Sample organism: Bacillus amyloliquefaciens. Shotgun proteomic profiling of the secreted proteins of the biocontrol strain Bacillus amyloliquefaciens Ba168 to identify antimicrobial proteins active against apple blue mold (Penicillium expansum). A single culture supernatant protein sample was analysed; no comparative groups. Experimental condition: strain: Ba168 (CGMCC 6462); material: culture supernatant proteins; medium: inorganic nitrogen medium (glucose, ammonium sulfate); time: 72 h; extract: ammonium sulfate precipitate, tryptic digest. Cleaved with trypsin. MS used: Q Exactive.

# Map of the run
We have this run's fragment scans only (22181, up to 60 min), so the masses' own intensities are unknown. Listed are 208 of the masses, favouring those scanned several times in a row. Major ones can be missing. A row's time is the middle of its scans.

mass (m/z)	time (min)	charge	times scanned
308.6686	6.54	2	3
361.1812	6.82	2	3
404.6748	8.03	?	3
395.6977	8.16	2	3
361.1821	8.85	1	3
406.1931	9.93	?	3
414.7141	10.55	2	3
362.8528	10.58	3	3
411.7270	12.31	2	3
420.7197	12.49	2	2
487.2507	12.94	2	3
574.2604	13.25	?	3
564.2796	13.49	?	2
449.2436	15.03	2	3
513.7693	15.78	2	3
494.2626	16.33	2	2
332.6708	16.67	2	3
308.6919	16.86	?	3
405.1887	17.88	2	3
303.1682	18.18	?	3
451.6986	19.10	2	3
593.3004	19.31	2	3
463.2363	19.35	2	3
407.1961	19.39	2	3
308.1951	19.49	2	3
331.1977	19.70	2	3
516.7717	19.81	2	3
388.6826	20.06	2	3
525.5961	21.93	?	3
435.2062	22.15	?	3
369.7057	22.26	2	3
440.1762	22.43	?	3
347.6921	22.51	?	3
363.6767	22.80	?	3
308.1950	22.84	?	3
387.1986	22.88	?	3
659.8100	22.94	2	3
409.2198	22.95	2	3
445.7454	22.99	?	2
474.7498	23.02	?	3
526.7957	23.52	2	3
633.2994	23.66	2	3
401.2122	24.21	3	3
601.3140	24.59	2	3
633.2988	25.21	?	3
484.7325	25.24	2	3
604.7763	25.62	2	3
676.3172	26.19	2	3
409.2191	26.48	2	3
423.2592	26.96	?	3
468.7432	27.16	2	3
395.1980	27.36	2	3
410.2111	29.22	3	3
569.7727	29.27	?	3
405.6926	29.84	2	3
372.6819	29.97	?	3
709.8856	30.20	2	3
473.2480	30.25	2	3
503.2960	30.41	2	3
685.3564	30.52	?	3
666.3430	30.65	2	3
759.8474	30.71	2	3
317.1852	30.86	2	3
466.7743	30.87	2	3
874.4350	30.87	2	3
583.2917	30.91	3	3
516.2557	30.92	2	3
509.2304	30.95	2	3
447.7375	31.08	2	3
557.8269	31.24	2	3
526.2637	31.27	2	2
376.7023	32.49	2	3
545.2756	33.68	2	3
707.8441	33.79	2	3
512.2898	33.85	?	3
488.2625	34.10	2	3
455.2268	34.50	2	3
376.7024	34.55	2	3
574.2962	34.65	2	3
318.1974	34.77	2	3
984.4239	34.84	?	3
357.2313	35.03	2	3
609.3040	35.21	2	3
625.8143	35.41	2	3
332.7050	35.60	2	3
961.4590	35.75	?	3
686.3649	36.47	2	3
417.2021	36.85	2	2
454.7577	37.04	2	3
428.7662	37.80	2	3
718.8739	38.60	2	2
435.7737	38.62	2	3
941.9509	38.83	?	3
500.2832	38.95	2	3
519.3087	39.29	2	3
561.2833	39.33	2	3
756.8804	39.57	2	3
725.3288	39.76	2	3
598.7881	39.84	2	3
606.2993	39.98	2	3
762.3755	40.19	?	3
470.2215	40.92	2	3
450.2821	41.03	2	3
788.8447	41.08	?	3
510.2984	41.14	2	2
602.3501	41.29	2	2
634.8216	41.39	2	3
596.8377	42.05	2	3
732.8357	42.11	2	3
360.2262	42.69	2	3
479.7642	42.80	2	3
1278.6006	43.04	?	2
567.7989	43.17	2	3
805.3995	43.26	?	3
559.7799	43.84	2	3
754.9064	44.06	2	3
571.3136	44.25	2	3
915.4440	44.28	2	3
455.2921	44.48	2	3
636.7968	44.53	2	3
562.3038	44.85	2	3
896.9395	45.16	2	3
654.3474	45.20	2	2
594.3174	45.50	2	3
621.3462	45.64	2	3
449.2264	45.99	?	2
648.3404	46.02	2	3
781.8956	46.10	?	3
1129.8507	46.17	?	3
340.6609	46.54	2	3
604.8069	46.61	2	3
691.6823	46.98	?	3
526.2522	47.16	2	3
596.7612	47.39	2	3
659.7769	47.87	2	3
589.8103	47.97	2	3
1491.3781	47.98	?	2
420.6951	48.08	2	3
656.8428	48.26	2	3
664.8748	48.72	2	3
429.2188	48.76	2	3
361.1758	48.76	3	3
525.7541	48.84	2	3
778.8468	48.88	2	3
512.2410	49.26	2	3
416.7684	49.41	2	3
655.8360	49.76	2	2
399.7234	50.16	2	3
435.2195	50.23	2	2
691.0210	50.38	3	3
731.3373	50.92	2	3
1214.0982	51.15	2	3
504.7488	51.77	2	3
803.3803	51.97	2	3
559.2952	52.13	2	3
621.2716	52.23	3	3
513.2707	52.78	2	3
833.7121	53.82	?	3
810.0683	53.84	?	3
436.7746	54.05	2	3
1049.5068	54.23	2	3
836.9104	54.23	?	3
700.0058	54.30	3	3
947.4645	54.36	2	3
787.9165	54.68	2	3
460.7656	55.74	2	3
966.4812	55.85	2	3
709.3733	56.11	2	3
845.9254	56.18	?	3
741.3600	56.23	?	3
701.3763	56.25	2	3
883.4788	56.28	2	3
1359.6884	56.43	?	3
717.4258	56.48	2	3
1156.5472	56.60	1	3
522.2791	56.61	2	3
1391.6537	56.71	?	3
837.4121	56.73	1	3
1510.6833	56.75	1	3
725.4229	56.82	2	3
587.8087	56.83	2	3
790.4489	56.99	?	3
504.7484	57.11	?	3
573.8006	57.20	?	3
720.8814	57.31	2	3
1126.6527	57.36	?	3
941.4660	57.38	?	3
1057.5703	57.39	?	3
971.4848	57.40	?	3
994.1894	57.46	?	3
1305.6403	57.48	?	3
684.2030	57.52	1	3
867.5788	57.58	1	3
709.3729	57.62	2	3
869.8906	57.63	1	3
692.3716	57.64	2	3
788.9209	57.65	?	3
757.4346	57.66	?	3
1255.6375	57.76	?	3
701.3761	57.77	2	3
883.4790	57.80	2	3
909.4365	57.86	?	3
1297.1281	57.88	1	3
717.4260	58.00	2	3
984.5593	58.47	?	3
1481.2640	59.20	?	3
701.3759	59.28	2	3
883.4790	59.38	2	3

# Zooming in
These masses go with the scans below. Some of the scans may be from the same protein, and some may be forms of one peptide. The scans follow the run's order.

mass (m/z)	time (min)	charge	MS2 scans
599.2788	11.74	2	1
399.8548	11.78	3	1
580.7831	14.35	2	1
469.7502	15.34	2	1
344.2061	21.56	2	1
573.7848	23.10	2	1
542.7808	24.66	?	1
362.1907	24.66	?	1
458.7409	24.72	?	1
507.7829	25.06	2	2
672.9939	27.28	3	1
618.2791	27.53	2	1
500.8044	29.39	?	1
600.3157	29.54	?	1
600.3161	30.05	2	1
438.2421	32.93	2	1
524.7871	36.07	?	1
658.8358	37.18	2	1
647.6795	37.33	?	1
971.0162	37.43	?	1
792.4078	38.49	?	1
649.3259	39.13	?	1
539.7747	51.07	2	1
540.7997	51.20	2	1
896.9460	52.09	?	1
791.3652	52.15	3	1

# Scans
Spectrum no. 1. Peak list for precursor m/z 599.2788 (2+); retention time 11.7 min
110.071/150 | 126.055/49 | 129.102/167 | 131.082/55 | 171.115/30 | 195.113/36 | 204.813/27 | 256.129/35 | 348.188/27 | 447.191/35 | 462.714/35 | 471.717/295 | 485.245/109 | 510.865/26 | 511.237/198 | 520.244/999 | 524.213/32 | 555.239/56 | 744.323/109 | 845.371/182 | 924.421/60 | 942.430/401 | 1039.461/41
Peaks accounted for: y4 = 348.188, y5 = 485.245, y8 = 744.323, y9 = 845.371, y10 = 942.430, y10++ = 471.717, y11++ = 520.244, b3 = 256.129, y1-H2O = 129.102, y10-H2O = 924.421, y10-H2O++ = 462.714, y11-H2O++ = 511.237, a2 = 131.082, internal PP = 195.113, internal PPTSGD = 555.239, H immonium = 110.071
Putative peptide: SAPPTSGDHGSGK [99%]
Source protein: Multifunctional 2',3'-cyclic-nucleotide 2'-phosphodiesterase/3'-nucleotidase/5'-nucleotidase (PV946_19580, A0AAP3YIN0)

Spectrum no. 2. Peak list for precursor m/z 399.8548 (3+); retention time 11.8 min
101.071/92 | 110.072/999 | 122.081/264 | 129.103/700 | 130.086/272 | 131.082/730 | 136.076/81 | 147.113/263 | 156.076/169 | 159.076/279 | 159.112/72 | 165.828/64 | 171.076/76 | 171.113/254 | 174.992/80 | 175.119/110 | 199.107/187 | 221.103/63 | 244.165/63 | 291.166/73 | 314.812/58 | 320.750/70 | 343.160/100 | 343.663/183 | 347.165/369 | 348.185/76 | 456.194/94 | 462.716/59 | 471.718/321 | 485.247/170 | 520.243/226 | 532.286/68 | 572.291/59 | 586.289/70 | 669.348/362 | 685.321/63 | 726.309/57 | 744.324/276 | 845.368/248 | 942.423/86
Same neutral mass as scan 1, at another charge and at about the same time. Shared peaks include scan 1's y4, y5, y8, y9, y10, y10++ and y11++.
Peaks accounted for: y1 = 147.113, y3 = 291.166, y4 = 348.185, y5 = 485.247, y8 = 744.324, y9 = 845.368, y10 = 942.423, y10++ = 471.718, y10+++ = 314.812, y11++ = 520.243, y11+++ = 347.165, b2 = 159.076, y1-H2O = 129.103, y1-NH3 = 130.086, y8-H2O = 726.309, y10-H2O++ = 462.716, a2 = 131.082, internal PT-CO = 171.113, internal PT = 199.107, internal PTSG = 343.160, H immonium = 110.072
Putative peptide: SAPPTSGDHGSGK [99%]
Source protein: Multifunctional 2',3'-cyclic-nucleotide 2'-phosphodiesterase/3'-nucleotidase/5'-nucleotidase (PV946_19580, A0AAP3YIN0)

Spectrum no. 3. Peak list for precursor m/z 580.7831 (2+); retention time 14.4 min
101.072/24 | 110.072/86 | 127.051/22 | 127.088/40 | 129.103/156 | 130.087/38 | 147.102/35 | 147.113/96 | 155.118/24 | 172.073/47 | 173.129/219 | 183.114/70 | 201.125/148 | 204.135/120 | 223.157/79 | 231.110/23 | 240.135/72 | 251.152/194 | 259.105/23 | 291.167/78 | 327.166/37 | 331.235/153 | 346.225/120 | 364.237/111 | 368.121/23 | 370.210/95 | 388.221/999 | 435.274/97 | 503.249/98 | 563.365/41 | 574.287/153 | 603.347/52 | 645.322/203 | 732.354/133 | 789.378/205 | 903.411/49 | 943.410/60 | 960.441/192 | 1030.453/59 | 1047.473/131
Peaks accounted for: y1 = 147.113, y2 = 204.135, y3 = 291.167, y4 = 388.221, y5 = 503.249, y6 = 574.287, y7 = 645.322, y8 = 732.354, y9 = 789.378, y11 = 960.441, y12 = 1047.473, b2 = 201.125, y1-H2O = 129.103, y1-NH3 = 130.087, y4-H2O = 370.210, y11-NH3 = 943.410, y12-NH3 = 1030.453, b2-H2O = 183.114, b3-H2O = 240.135, a2 = 173.129, internal GN = 172.073, internal SGN = 259.105
Putative peptide: LSGNGSAADPSGK [99%]
Source protein: Multifunctional 2',3'-cyclic-nucleotide 2'-phosphodiesterase/3'-nucleotidase/5'-nucleotidase (PV946_19580, A0AAP3YIN0)

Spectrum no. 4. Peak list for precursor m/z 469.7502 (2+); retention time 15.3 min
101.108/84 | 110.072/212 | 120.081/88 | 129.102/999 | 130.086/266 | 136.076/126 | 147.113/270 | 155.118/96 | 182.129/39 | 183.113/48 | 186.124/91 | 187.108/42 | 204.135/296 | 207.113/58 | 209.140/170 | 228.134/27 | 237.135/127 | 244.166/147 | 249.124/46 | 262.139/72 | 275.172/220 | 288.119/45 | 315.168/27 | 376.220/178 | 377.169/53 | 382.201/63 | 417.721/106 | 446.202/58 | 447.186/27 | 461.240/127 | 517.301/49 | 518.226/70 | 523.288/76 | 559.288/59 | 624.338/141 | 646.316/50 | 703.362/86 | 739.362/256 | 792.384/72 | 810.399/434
Peaks accounted for: y1 = 147.113, y2 = 204.135, y3 = 275.172, y4 = 376.220, y5 = 523.288, y6 = 624.338, y7 = 739.362, y8 = 810.399, b3 = 315.168, b8 = 792.384, y1-H2O = 129.102, y1-NH3 = 130.086, y2-H2O = 186.124, y2-NH3 = 187.108, b2-H2O = 182.129, b2-NH3 = 183.113, b6-H2O = 646.316, a1 = 101.108, parent-NH3++ = 461.240, internal TF = 249.124, internal ADT = 288.119, F immonium = 120.081
Putative peptide: KADTFTAGK [99%]
Source protein: Multifunctional 2',3'-cyclic-nucleotide 2'-phosphodiesterase/3'-nucleotidase/5'-nucleotidase (PV946_19580, A0AAP3YIN0)

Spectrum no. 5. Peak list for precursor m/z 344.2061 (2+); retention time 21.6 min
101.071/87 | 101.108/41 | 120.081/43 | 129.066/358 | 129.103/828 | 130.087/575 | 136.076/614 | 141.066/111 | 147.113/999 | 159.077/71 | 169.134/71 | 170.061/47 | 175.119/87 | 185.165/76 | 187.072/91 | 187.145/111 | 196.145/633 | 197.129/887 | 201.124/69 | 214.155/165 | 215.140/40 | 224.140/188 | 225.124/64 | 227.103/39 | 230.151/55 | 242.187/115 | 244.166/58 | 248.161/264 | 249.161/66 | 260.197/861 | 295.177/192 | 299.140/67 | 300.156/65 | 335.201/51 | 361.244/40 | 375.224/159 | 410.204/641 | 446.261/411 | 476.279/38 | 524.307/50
Peaks accounted for: nothing assigned
Putative peptide: unidentified

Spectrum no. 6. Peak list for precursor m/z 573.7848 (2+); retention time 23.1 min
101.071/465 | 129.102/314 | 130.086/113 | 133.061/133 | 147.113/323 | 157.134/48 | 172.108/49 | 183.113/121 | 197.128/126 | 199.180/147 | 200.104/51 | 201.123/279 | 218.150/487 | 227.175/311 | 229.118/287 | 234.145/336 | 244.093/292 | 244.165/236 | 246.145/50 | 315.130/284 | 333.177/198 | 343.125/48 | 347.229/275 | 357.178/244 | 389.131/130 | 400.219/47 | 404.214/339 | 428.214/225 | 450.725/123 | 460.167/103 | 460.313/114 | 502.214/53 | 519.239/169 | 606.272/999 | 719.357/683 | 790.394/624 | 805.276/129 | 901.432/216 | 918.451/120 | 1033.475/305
Peaks accounted for: y1 = 147.113, y2 = 218.150, y3 = 333.177, y4 = 404.214, y5 = 519.239, y6 = 606.272, y7 = 719.357, y8 = 790.394, y9 = 918.451, y10 = 1033.475, b2 = 229.118, b3 = 357.178, b4 = 428.214, y1-H2O = 129.102, y1-NH3 = 130.086, y5-NH3 = 502.214, y9-NH3 = 901.432, y9-H2O++ = 450.725, a2 = 201.123, a4 = 400.219, internal QA-CO = 172.108, internal QA = 200.104, internal DQ = 244.093, internal DQA = 315.130, internal SDAD = 389.131, Q immonium = 101.071
Putative peptide: IDQAISDADAK [99%]
Source protein: Type 1 glutamine amidotransferase (PV946_04395, A0AAP3YD36)

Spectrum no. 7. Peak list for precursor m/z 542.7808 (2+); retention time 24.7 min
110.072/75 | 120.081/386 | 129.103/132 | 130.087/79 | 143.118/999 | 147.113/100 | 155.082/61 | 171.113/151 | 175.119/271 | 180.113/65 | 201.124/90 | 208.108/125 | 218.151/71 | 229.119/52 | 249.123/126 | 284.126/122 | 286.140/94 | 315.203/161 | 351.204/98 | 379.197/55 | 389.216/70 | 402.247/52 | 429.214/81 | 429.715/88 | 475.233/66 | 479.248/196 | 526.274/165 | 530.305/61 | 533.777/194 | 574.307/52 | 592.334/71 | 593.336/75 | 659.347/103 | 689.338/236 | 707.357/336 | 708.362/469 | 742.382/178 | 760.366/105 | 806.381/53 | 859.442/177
Peaks accounted for: y1 = 175.119, y3 = 389.216, y4 = 526.274, y5 = 689.338, y7 = 859.442, b2-H2O = 208.108, b4-NH3 = 379.197, parent-H2O++ = 533.777, H immonium = 110.072
Putative peptide: QPGIYHVDR [99%]
Source protein: Multifunctional 2',3'-cyclic-nucleotide 2'-phosphodiesterase/3'-nucleotidase/5'-nucleotidase (PV946_19580, A0AAP3YIN0)
Probably mixed in: FEM[Oxidation]EQNLR (2+, m/z 541.75): y3 = 402.247, y4 = 530.305, y5 = 659.347, y6 = 806.381

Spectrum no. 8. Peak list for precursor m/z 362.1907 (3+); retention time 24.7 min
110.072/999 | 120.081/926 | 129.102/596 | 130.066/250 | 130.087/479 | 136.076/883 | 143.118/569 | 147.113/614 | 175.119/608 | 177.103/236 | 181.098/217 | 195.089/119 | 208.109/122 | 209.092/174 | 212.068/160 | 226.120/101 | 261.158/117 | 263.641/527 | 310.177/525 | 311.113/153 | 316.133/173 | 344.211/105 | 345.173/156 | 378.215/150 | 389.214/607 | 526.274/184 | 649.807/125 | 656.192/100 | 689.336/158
Same neutral mass as scan 7, at another charge and at about the same time. Shared peaks include scan 7's y1, y3, y4 and y5.
Peaks accounted for: y1 = 175.119, y3 = 389.214, y4 = 526.274, y4++ = 263.641, y5 = 689.336, y5++ = 345.173, b2 = 226.120, b2-H2O = 208.109, b2-NH3 = 209.092, b4-H2O = 378.215, H immonium = 110.072, Y immonium = 136.076
Putative peptide: QPGIYHVDR [98%]
Source protein: Multifunctional 2',3'-cyclic-nucleotide 2'-phosphodiesterase/3'-nucleotidase/5'-nucleotidase (PV946_19580, A0AAP3YIN0)

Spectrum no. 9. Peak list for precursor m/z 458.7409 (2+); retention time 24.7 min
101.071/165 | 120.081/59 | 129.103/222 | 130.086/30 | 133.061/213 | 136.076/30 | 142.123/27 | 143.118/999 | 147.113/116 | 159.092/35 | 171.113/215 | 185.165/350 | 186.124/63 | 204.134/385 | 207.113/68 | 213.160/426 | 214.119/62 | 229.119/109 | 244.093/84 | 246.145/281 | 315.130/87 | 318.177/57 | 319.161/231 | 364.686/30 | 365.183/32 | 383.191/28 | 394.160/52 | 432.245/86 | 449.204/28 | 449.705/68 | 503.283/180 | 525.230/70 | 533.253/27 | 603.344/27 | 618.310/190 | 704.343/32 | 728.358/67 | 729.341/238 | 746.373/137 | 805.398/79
Peaks accounted for: y1 = 147.113, y2 = 204.134, y3 = 319.161, y4 = 432.245, y5 = 503.283, y6 = 618.310, y7 = 746.373, b2 = 171.113, y1-H2O = 129.103, y1-NH3 = 130.086, y2-H2O = 186.124, y7-H2O = 728.358, y7-NH3 = 729.341, y7-H2O++ = 364.686, a2 = 143.118, internal LD = 229.119, internal QD = 244.093, internal QDA = 315.130, Q immonium = 101.071
Putative peptide: AVQDALDGK [99%]
Source protein: Divalent metal cation transporter MntH (mntH, A0AAP3YH50)

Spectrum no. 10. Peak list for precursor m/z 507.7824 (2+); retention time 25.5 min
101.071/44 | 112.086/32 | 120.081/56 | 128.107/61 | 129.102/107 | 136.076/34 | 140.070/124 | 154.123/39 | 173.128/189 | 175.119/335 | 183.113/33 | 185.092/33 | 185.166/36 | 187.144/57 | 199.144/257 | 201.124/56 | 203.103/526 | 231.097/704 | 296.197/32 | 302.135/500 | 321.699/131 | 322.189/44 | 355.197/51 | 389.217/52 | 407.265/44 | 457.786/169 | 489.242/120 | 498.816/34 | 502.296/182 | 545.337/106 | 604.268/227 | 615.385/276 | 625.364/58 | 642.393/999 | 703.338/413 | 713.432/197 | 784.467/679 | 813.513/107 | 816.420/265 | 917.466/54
Peaks accounted for: y1 = 175.119, y5 = 545.337, y6 = 642.393, y6++ = 321.699, y7 = 713.432, y8 = 784.467, b2 = 231.097, b3 = 302.135, y6-NH3 = 625.364, a2 = 203.103, internal TV-CO = 173.128, internal TV-H2O = 183.113, internal TV = 201.124, internal PGTV = 355.197, R-NH3 immonium = 112.086
Putative peptide: TEAAPGTVIR [99%]
Source protein: Methionyl-tRNA formyltransferase (fmt, A0AAP4DIP4)

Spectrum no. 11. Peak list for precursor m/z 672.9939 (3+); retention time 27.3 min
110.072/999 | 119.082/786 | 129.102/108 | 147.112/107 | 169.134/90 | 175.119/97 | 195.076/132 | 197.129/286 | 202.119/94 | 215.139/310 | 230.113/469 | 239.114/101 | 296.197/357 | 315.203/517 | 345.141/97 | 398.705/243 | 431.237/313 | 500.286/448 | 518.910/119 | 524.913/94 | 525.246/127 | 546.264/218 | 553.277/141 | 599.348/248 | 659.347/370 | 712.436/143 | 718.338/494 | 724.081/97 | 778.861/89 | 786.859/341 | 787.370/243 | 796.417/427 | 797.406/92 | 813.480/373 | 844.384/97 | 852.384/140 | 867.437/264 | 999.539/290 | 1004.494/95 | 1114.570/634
Peaks accounted for: y1 = 175.119, y4 = 431.237, y5 = 546.264, y6 = 659.347, y7 = 796.417, y7++ = 398.705, y8 = 867.437, y9 = 1004.494, y10++ = 553.277, y13++ = 718.338, y14++ = 786.859, y15++ = 852.384, b2 = 215.139, b7 = 797.406, b2-H2O = 197.129, b3-H2O = 296.197, internal HT = 239.114, H immonium = 110.072
Putative peptide: LTVMHTNDTHAHLDNAAR [99%]
Source protein: Multifunctional 2',3'-cyclic-nucleotide 2'-phosphodiesterase/3'-nucleotidase/5'-nucleotidase (PV946_19580, A0AAP3YIN0)

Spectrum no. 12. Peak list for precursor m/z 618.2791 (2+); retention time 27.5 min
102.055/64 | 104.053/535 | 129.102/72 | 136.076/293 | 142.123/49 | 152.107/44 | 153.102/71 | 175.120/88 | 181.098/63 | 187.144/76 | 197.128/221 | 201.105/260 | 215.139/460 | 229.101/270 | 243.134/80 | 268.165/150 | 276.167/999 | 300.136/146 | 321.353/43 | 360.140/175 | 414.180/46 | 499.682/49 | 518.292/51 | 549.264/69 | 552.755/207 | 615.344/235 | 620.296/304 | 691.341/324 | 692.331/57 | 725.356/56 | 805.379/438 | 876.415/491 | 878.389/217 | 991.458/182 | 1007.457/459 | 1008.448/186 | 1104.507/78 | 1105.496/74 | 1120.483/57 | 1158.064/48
Peaks accounted for: y1 = 175.120, y2 = 276.167, y5 = 549.264, y6 = 620.296, y7 = 691.341, y8 = 805.379, y9 = 876.415, y10 = 1007.457, y11 = 1104.507, y11++ = 552.755, b2 = 229.101, b3 = 360.140, a2 = 201.105, internal PMA = 300.136, internal PMAN = 414.180, M immonium = 104.053
Putative peptide: MPMANAASADTR [99%]
Source protein: Multifunctional 2',3'-cyclic-nucleotide 2'-phosphodiesterase/3'-nucleotidase/5'-nucleotidase (PV946_19580, A0AAP3YIN0)

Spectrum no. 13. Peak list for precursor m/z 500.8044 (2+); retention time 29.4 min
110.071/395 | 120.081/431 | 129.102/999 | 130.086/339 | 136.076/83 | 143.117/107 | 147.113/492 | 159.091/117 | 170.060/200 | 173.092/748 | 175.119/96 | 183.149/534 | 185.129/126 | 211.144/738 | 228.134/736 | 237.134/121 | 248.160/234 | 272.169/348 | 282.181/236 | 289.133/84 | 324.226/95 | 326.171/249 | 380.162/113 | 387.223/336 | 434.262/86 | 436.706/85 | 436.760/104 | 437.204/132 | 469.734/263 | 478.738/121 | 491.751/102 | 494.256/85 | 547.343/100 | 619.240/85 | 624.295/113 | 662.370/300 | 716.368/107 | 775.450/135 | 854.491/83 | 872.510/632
Peaks accounted for: y1 = 147.113, y2 = 248.160, y4 = 434.262, y5 = 547.343, y6 = 662.370, y7 = 775.450, y8 = 872.510, y8++ = 436.760, b8 = 854.491, y1-H2O = 129.102, y1-NH3 = 130.086, internal PID = 326.171
Putative peptide: KPIDLSVTK [99%]
Source protein: Multifunctional 2',3'-cyclic-nucleotide 2'-phosphodiesterase/3'-nucleotidase/5'-nucleotidase (PV946_19580, A0AAP3YIN0)

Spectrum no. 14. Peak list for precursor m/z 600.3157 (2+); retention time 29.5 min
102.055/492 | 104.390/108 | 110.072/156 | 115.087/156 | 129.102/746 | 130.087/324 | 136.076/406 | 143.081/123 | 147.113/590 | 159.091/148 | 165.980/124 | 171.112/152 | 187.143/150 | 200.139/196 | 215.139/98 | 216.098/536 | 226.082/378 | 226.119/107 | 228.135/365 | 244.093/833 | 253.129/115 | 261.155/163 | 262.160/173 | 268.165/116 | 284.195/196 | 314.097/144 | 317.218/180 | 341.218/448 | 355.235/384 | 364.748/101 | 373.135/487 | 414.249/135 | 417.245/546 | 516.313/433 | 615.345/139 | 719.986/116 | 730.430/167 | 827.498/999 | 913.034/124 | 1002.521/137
Peaks accounted for: y1 = 147.113, y4 = 417.245, y5 = 516.313, y8 = 827.498, y8++ = 414.249, b2 = 244.093, b3 = 373.135, y1-H2O = 129.102, y1-NH3 = 130.087, y2-H2O = 200.139, b2-H2O = 226.082, a2 = 216.098, internal VA = 171.112, internal TI-CO = 187.143, internal TI = 215.139, internal IVA = 284.195, E immonium = 102.055
Putative peptide: NEEPTIVAQAK [99%]
Source protein: Multifunctional 2',3'-cyclic-nucleotide 2'-phosphodiesterase/3'-nucleotidase/5'-nucleotidase (PV946_19580, A0AAP3YIN0)

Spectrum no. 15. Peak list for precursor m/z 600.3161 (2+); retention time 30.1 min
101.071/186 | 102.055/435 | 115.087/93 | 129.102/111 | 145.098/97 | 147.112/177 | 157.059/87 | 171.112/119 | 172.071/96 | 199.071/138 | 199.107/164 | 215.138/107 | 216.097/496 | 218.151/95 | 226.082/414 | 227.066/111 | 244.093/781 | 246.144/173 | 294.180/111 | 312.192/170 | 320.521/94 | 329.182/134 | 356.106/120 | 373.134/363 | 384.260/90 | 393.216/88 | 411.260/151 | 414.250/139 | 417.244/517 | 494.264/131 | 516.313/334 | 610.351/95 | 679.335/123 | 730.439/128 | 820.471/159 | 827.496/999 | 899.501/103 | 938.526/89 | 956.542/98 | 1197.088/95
The same precursor as scan 14. Shared peaks include that scan's b2, b3, y1, y4, y5, y8 and y8++.
Peaks accounted for: y1 = 147.112, y2 = 218.151, y4 = 417.244, y5 = 516.313, y7 = 730.439, y8 = 827.496, y8++ = 414.250, y9 = 956.542, b2 = 244.093, b3 = 373.134, y1-H2O = 129.102, y3-NH3 = 329.182, y9-H2O = 938.526, b2-H2O = 226.082, b2-NH3 = 227.066, b3-NH3 = 356.106, a2 = 216.097, internal VA = 171.112, internal PT = 199.107, internal TI = 215.138, internal PTI-H2O = 294.180, internal PTI = 312.192, internal PTIV = 411.260, internal PTIVAQ = 610.351, Q immonium = 101.071, E immonium = 102.055
Putative peptide: NEEPTIVAQAK [99%]
Source protein: Multifunctional 2',3'-cyclic-nucleotide 2'-phosphodiesterase/3'-nucleotidase/5'-nucleotidase (PV946_19580, A0AAP3YIN0)

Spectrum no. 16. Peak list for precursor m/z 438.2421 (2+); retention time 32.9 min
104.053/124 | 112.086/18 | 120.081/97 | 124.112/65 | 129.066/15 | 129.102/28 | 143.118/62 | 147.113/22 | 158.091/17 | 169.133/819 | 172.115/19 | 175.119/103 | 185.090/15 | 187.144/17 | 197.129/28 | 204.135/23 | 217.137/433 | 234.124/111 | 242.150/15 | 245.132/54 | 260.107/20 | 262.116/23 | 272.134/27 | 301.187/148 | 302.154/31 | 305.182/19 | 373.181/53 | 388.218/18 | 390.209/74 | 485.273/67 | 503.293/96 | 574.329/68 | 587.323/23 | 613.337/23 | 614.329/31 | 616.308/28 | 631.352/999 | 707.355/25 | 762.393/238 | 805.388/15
Peaks accounted for: y1 = 175.119, y3 = 390.209, y4 = 503.293, y5 = 574.329, y6 = 631.352, y7 = 762.393, b2 = 245.132, b3 = 302.154, b6 = 587.323, y1-NH3 = 158.091, y2-NH3 = 272.134, y3-NH3 = 373.181, y6-H2O = 613.337, y6-NH3 = 614.329, a2 = 217.137, internal GA = 129.066, internal GAL = 242.150, internal MGA = 260.107, M immonium = 104.053, R-NH3 immonium = 112.086
Putative peptide: LMGALTNR [99%]
Source protein: Divalent metal cation transporter MntH (mntH, A0AAP3YH50)

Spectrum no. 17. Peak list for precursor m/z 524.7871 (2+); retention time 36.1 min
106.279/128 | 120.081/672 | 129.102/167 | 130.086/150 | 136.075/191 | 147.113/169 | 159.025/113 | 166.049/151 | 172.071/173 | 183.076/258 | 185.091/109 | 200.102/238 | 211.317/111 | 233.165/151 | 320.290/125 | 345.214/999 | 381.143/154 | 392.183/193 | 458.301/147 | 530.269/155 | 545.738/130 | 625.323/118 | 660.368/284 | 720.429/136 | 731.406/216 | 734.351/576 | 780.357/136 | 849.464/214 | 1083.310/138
Peaks accounted for: y1 = 147.113, y3 = 345.214, y4 = 458.301, y6 = 720.429, y7 = 849.464, b2 = 200.102, y1-H2O = 129.102, y1-NH3 = 130.086, b2-NH3 = 183.076, internal EVY = 392.183, Y immonium = 136.075
Putative peptide: AQEVYLPTK [99%]
Source protein: Multifunctional 2',3'-cyclic-nucleotide 2'-phosphodiesterase/3'-nucleotidase/5'-nucleotidase (PV946_19580, A0AAP3YIN0)

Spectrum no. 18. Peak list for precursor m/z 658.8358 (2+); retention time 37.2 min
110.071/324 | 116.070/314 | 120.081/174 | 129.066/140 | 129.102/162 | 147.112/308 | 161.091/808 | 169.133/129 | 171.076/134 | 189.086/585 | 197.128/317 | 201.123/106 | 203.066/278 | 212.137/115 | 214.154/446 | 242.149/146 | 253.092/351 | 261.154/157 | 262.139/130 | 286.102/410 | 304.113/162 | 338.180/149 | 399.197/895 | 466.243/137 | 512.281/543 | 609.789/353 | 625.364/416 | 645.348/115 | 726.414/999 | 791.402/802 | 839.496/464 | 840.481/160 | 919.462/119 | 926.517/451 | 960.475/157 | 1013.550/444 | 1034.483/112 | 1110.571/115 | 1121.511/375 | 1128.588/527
Peaks accounted for: y1 = 147.112, y2 = 262.139, y3 = 399.197, y4 = 512.281, y5 = 625.364, y6 = 726.414, y7 = 839.496, y9 = 1013.550, y10 = 1128.588, b2 = 189.086, b3 = 304.113, y1-H2O = 129.102, y10-H2O = 1110.571, b2-H2O = 171.076, b3-H2O = 286.102, a2 = 161.091, internal SL = 201.123, internal SD = 203.066, internal HD = 253.092, H immonium = 110.071
Putative peptide: TSDSSLTILHDK [99%]
Source protein: Multifunctional 2',3'-cyclic-nucleotide 2'-phosphodiesterase/3'-nucleotidase/5'-nucleotidase (PV946_19580, A0AAP3YIN0)

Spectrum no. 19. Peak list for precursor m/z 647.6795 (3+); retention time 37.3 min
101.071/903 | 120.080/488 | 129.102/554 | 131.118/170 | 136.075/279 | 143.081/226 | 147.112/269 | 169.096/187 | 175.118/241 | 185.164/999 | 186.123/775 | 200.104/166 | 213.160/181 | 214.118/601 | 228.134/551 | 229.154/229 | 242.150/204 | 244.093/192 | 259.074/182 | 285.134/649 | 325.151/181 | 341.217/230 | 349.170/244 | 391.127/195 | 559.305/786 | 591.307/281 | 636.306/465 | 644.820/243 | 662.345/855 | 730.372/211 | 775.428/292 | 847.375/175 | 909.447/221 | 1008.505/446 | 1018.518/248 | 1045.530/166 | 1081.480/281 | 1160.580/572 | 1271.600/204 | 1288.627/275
Peaks accounted for: y1 = 147.112, y3 = 349.170, y5 = 559.305, y11 = 1160.580, y12 = 1288.627, y12++ = 644.820, b2 = 213.160, b3 = 341.217, y1-H2O = 129.102, y12-NH3 = 1271.600, y12-NH3++ = 636.306, a2 = 185.164, internal AAA = 214.118, internal AAV = 242.150, Q immonium = 101.071
Putative peptide: VLQAAAVQDDGSVKPISDK [90%]
Source protein: Multifunctional 2',3'-cyclic-nucleotide 2'-phosphodiesterase/3'-nucleotidase/5'-nucleotidase (PV946_19580, A0AAP3YIN0)
Probably mixed in: EM[Oxidation]DQLASEVTR (2+, m/z 647.80): y1 = 175.118, y5 = 591.307, y6 = 662.345, y7 = 775.428, y9 = 1018.518

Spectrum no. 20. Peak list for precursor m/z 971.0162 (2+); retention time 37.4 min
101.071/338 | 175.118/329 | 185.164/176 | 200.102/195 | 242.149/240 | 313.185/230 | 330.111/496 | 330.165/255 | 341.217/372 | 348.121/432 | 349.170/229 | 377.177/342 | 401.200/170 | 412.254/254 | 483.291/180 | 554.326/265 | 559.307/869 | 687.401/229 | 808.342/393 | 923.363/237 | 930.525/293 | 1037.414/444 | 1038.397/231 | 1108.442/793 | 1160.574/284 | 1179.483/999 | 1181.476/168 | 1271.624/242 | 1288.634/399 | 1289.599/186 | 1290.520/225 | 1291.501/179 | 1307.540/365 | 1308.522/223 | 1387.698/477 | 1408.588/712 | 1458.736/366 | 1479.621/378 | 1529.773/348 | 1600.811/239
The same neutral mass as scan 19, in a different charge state and at about the same time. Recurring here: that scan's b3, y3, y5, y11 and y12.
Peaks accounted for: y3 = 349.170, y5 = 559.307, y6 = 687.401, y9 = 930.525, y11 = 1160.574, y12 = 1288.634, y13 = 1387.698, y14 = 1458.736, y15 = 1529.773, y16 = 1600.811, b3 = 341.217, b4 = 412.254, b5 = 483.291, b6 = 554.326, a2 = 185.164, internal AAV = 242.149, internal LQA = 313.185, Q immonium = 101.071
Putative peptide: VLQAAAVQDDGSVKPISDK [99%]
Source protein: Multifunctional 2',3'-cyclic-nucleotide 2'-phosphodiesterase/3'-nucleotidase/5'-nucleotidase (PV946_19580, A0AAP3YIN0)
Probably mixed in: MSELATQAANDTNTDSDR (2+, m/z 970.42): y1 = 175.118, b3 = 348.121, y3 = 377.177, y7 = 808.342, y8 = 923.363, y9 = 1037.414, y10 = 1108.442, y11 = 1179.483, y12 = 1307.540, y13 = 1408.588, y14 = 1479.621

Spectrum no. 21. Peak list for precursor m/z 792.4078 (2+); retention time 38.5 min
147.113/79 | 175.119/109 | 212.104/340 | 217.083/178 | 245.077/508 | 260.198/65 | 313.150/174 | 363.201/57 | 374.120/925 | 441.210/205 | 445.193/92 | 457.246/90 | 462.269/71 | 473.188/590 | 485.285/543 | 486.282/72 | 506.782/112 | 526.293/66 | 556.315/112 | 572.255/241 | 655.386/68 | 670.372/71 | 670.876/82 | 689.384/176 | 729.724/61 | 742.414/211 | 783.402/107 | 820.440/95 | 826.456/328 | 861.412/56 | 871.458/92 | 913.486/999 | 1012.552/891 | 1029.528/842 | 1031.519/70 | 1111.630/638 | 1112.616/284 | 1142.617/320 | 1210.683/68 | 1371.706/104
Peaks accounted for: y1 = 175.119, y3 = 363.201, y4 = 462.269, y7 = 826.456, y8 = 913.486, y8++ = 457.246, y9 = 1012.552, y9++ = 506.782, y10 = 1111.630, y10++ = 556.315, y11 = 1210.683, y12++ = 670.372, b2 = 245.077, b3 = 374.120, b4 = 473.188, b5 = 572.255, a2 = 217.083, a4 = 445.193, parent-H2O++ = 783.402, y12++ M+1 = 670.876
Putative peptide: DEEVVVSHNIVTSR [99%]
Source protein: Type 1 glutamine amidotransferase (PV946_04395, A0AAP3YD36)

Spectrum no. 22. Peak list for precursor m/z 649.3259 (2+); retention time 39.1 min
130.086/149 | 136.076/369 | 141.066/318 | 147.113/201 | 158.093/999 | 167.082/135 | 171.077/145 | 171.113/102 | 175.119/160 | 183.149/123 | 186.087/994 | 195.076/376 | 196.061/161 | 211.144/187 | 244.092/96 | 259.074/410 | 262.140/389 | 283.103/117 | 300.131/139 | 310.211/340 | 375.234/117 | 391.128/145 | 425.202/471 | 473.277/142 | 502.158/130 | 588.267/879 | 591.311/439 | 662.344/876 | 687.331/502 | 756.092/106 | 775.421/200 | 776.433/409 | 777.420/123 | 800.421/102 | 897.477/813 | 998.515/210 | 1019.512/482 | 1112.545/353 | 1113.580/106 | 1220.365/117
Peaks accounted for: y1 = 147.113, y2 = 262.140, y3 = 425.202, y4 = 588.267, y5 = 687.331, y6 = 800.421, y7 = 897.477, y8 = 998.515, y9 = 1112.545, b2 = 186.087, b3 = 300.131, y1-NH3 = 130.086, b3-NH3 = 283.103, a2 = 158.093, internal PI-CO = 183.149, internal PI = 211.144, internal PIV = 310.211, internal PIVY = 473.277, Y immonium = 136.076
Putative peptide: NANTPIVYYDK [99%]
Source protein: Multifunctional 2',3'-cyclic-nucleotide 2'-phosphodiesterase/3'-nucleotidase/5'-nucleotidase (PV946_19580, A0AAP3YIN0)

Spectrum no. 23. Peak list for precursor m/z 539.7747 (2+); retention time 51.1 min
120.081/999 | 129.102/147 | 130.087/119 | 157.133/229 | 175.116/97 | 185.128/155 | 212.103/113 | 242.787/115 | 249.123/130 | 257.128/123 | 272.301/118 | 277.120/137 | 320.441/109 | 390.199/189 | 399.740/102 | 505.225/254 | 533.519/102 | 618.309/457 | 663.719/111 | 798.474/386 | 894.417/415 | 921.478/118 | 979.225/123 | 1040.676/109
Peaks accounted for: y4 = 390.199, y5 = 505.225, y6 = 618.309, y8 = 894.417, b2 = 185.128, y1-H2O = 129.102, y1-NH3 = 130.087, a2 = 157.133, internal FE-CO = 249.123, internal FE = 277.120, F immonium = 120.081
Putative peptide: LAFEIDGEGK [90%]
Source protein: Imidazoleglycerol-phosphate dehydratase (hisB, A0AAP4DHD5)

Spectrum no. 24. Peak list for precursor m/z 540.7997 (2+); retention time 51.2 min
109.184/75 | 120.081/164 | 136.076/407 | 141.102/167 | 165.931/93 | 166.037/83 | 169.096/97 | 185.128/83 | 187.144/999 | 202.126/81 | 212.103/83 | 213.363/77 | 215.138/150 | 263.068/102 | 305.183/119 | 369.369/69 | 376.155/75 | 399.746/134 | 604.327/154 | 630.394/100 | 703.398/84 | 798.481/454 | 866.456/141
Peaks accounted for: y3 = 305.183, y6 = 604.327, y7 = 703.398, y8 = 866.456, b2 = 215.138, a2 = 187.144, Y immonium = 136.076
Putative peptide: TLYVADLTGK [85%]
Source protein: Multifunctional 2',3'-cyclic-nucleotide 2'-phosphodiesterase/3'-nucleotidase/5'-nucleotidase (PV946_19580, A0AAP3YIN0)

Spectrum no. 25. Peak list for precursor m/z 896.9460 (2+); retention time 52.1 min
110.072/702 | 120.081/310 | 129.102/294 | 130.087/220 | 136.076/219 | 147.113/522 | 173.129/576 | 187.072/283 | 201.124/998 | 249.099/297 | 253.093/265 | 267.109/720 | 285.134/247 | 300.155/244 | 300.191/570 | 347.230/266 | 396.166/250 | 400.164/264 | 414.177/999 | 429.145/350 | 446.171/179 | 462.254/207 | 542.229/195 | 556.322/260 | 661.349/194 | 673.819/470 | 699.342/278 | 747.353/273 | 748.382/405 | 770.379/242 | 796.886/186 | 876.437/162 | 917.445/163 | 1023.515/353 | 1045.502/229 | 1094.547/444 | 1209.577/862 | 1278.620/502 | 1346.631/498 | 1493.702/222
Peaks accounted for: y1 = 147.113, y3 = 347.230, y4 = 462.254, y6 = 661.349, y7 = 748.382, y8 = 876.437, y9 = 1023.515, y10 = 1094.547, y11 = 1209.577, y12 = 1346.631, y12++ = 673.819, y13 = 1493.702, y13++ = 747.353, y14++ = 796.886, b2 = 201.124, b3 = 300.191, b6 = 699.342, b7 = 770.379, b8 = 917.445, b9 = 1045.502, y1-H2O = 129.102, y1-NH3 = 130.087, a2 = 173.129, internal DA = 187.072, internal HD = 253.093, internal FH = 285.134, internal FHD = 400.164, H immonium = 110.072, F immonium = 120.081
Putative peptide: SIVFHDAFQSAQDTVK [99%]
Source protein: Multifunctional 2',3'-cyclic-nucleotide 2'-phosphodiesterase/3'-nucleotidase/5'-nucleotidase (PV946_19580, A0AAP3YIN0)

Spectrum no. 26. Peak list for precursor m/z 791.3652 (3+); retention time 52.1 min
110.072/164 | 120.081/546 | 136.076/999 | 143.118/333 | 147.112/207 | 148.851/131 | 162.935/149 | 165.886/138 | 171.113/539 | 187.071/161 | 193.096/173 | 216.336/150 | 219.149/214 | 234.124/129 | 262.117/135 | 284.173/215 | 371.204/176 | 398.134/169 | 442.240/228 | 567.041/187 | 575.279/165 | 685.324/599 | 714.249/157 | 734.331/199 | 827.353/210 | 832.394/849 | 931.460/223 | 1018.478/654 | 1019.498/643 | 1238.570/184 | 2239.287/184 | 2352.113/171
Peaks accounted for: y1 = 147.112, y2 = 284.173, y3 = 371.204, y4 = 442.240, y6 = 685.324, y7 = 832.394, y8 = 931.460, y9 = 1018.478, y11 = 1238.570, y14++ = 734.331, y16++ = 827.353, b2 = 171.113, b11 = 1019.498, a2 = 143.118, internal GE = 187.071, internal NF-CO = 234.124, internal NF = 262.117, H immonium = 110.072, F immonium = 120.081, Y immonium = 136.076
Putative peptide: VATSNFVGEGGDGYSVFNEASHK [99%]
Source protein: Multifunctional 2',3'-cyclic-nucleotide 2'-phosphodiesterase/3'-nucleotidase/5'-nucleotidase (PV946_19580, A0AAP3YIN0)

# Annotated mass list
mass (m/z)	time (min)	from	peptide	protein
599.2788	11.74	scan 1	SAPPTSGDHGSGK	Multifunctional 2',3'-cyclic-nucleotide 2'-phosphodiesterase/3'-nucleotidase/5'-nucleotidase (A0AAP3YIN0)
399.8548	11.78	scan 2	SAPPTSGDHGSGK	Multifunctional 2',3'-cyclic-nucleotide 2'-phosphodiesterase/3'-nucleotidase/5'-nucleotidase (A0AAP3YIN0)
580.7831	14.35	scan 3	LSGNGSAADPSGK	Multifunctional 2',3'-cyclic-nucleotide 2'-phosphodiesterase/3'-nucleotidase/5'-nucleotidase (A0AAP3YIN0)
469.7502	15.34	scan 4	KADTFTAGK	Multifunctional 2',3'-cyclic-nucleotide 2'-phosphodiesterase/3'-nucleotidase/5'-nucleotidase (A0AAP3YIN0)
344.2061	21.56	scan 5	unlabelled	-
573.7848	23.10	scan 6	IDQAISDADAK	Type 1 glutamine amidotransferase (A0AAP3YD36)
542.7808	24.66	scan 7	QPGIYHVDR	Multifunctional 2',3'-cyclic-nucleotide 2'-phosphodiesterase/3'-nucleotidase/5'-nucleotidase (A0AAP3YIN0)
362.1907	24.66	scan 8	QPGIYHVDR	Multifunctional 2',3'-cyclic-nucleotide 2'-phosphodiesterase/3'-nucleotidase/5'-nucleotidase (A0AAP3YIN0)
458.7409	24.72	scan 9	AVQDALDGK	mntH
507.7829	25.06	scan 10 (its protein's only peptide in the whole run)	TEAAPGTVIR	fmt (rests on one peptide)
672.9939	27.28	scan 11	LTVMHTNDTHAHLDNAAR	Multifunctional 2',3'-cyclic-nucleotide 2'-phosphodiesterase/3'-nucleotidase/5'-nucleotidase (A0AAP3YIN0)
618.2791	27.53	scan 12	MPMANAASADTR	Multifunctional 2',3'-cyclic-nucleotide 2'-phosphodiesterase/3'-nucleotidase/5'-nucleotidase (A0AAP3YIN0)
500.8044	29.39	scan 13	KPIDLSVTK	Multifunctional 2',3'-cyclic-nucleotide 2'-phosphodiesterase/3'-nucleotidase/5'-nucleotidase (A0AAP3YIN0)
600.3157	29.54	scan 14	NEEPTIVAQAK	Multifunctional 2',3'-cyclic-nucleotide 2'-phosphodiesterase/3'-nucleotidase/5'-nucleotidase (A0AAP3YIN0)
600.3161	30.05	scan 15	NEEPTIVAQAK	Multifunctional 2',3'-cyclic-nucleotide 2'-phosphodiesterase/3'-nucleotidase/5'-nucleotidase (A0AAP3YIN0)
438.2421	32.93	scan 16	LMGALTNR	mntH
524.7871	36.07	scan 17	AQEVYLPTK	Multifunctional 2',3'-cyclic-nucleotide 2'-phosphodiesterase/3'-nucleotidase/5'-nucleotidase (A0AAP3YIN0)
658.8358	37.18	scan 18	TSDSSLTILHDK	Multifunctional 2',3'-cyclic-nucleotide 2'-phosphodiesterase/3'-nucleotidase/5'-nucleotidase (A0AAP3YIN0)
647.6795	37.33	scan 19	VLQAAAVQDDGSVKPISDK	Multifunctional 2',3'-cyclic-nucleotide 2'-phosphodiesterase/3'-nucleotidase/5'-nucleotidase (A0AAP3YIN0)
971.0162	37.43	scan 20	VLQAAAVQDDGSVKPISDK	Multifunctional 2',3'-cyclic-nucleotide 2'-phosphodiesterase/3'-nucleotidase/5'-nucleotidase (A0AAP3YIN0)
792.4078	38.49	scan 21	DEEVVVSHNIVTSR	Type 1 glutamine amidotransferase (A0AAP3YD36)
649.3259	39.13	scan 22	NANTPIVYYDK	Multifunctional 2',3'-cyclic-nucleotide 2'-phosphodiesterase/3'-nucleotidase/5'-nucleotidase (A0AAP3YIN0)
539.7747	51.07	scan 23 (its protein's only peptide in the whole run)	LAFEIDGEGK	hisB (rests on one peptide)
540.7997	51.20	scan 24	TLYVADLTGK	Multifunctional 2',3'-cyclic-nucleotide 2'-phosphodiesterase/3'-nucleotidase/5'-nucleotidase (A0AAP3YIN0)
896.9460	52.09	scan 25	SIVFHDAFQSAQDTVK	Multifunctional 2',3'-cyclic-nucleotide 2'-phosphodiesterase/3'-nucleotidase/5'-nucleotidase (A0AAP3YIN0)
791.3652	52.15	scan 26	VATSNFVGEGGDGYSVFNEASHK	Multifunctional 2',3'-cyclic-nucleotide 2'-phosphodiesterase/3'-nucleotidase/5'-nucleotidase (A0AAP3YIN0)

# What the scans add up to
- Scans 1, 2, 3, 4, 7, 8, 11, 12, 13, 14, 15, 17, 18, 19, 20, 22, 24, 25 and 26: 15 peptides of Multifunctional 2',3'-cyclic-nucleotide 2'-phosphodiesterase/3'-nucleotidase/5'-nucleotidase (PV946_19580, A0AAP3YIN0). These scans cover residues 670-687, 755-767, 796-804, 842-857, 909-919, 1051-1060, 1100-1118, 1123-1145, 1175-1183, 1203-1213, 1219-1227, 1237-1248, 1253-1264, 1313-1321 and 1358-1370 of its 1430 residues.
- Scans 6 and 21: 2 peptides of Type 1 glutamine amidotransferase (PV946_04395, A0AAP3YD36). These scans cover residues 53-63 and 139-152 of its 169 residues.
- Scans 9 and 16: 2 peptides of Divalent metal cation transporter MntH (mntH, A0AAP3YH50). These scans cover residues 15-23 and 391-398 of its 425 residues.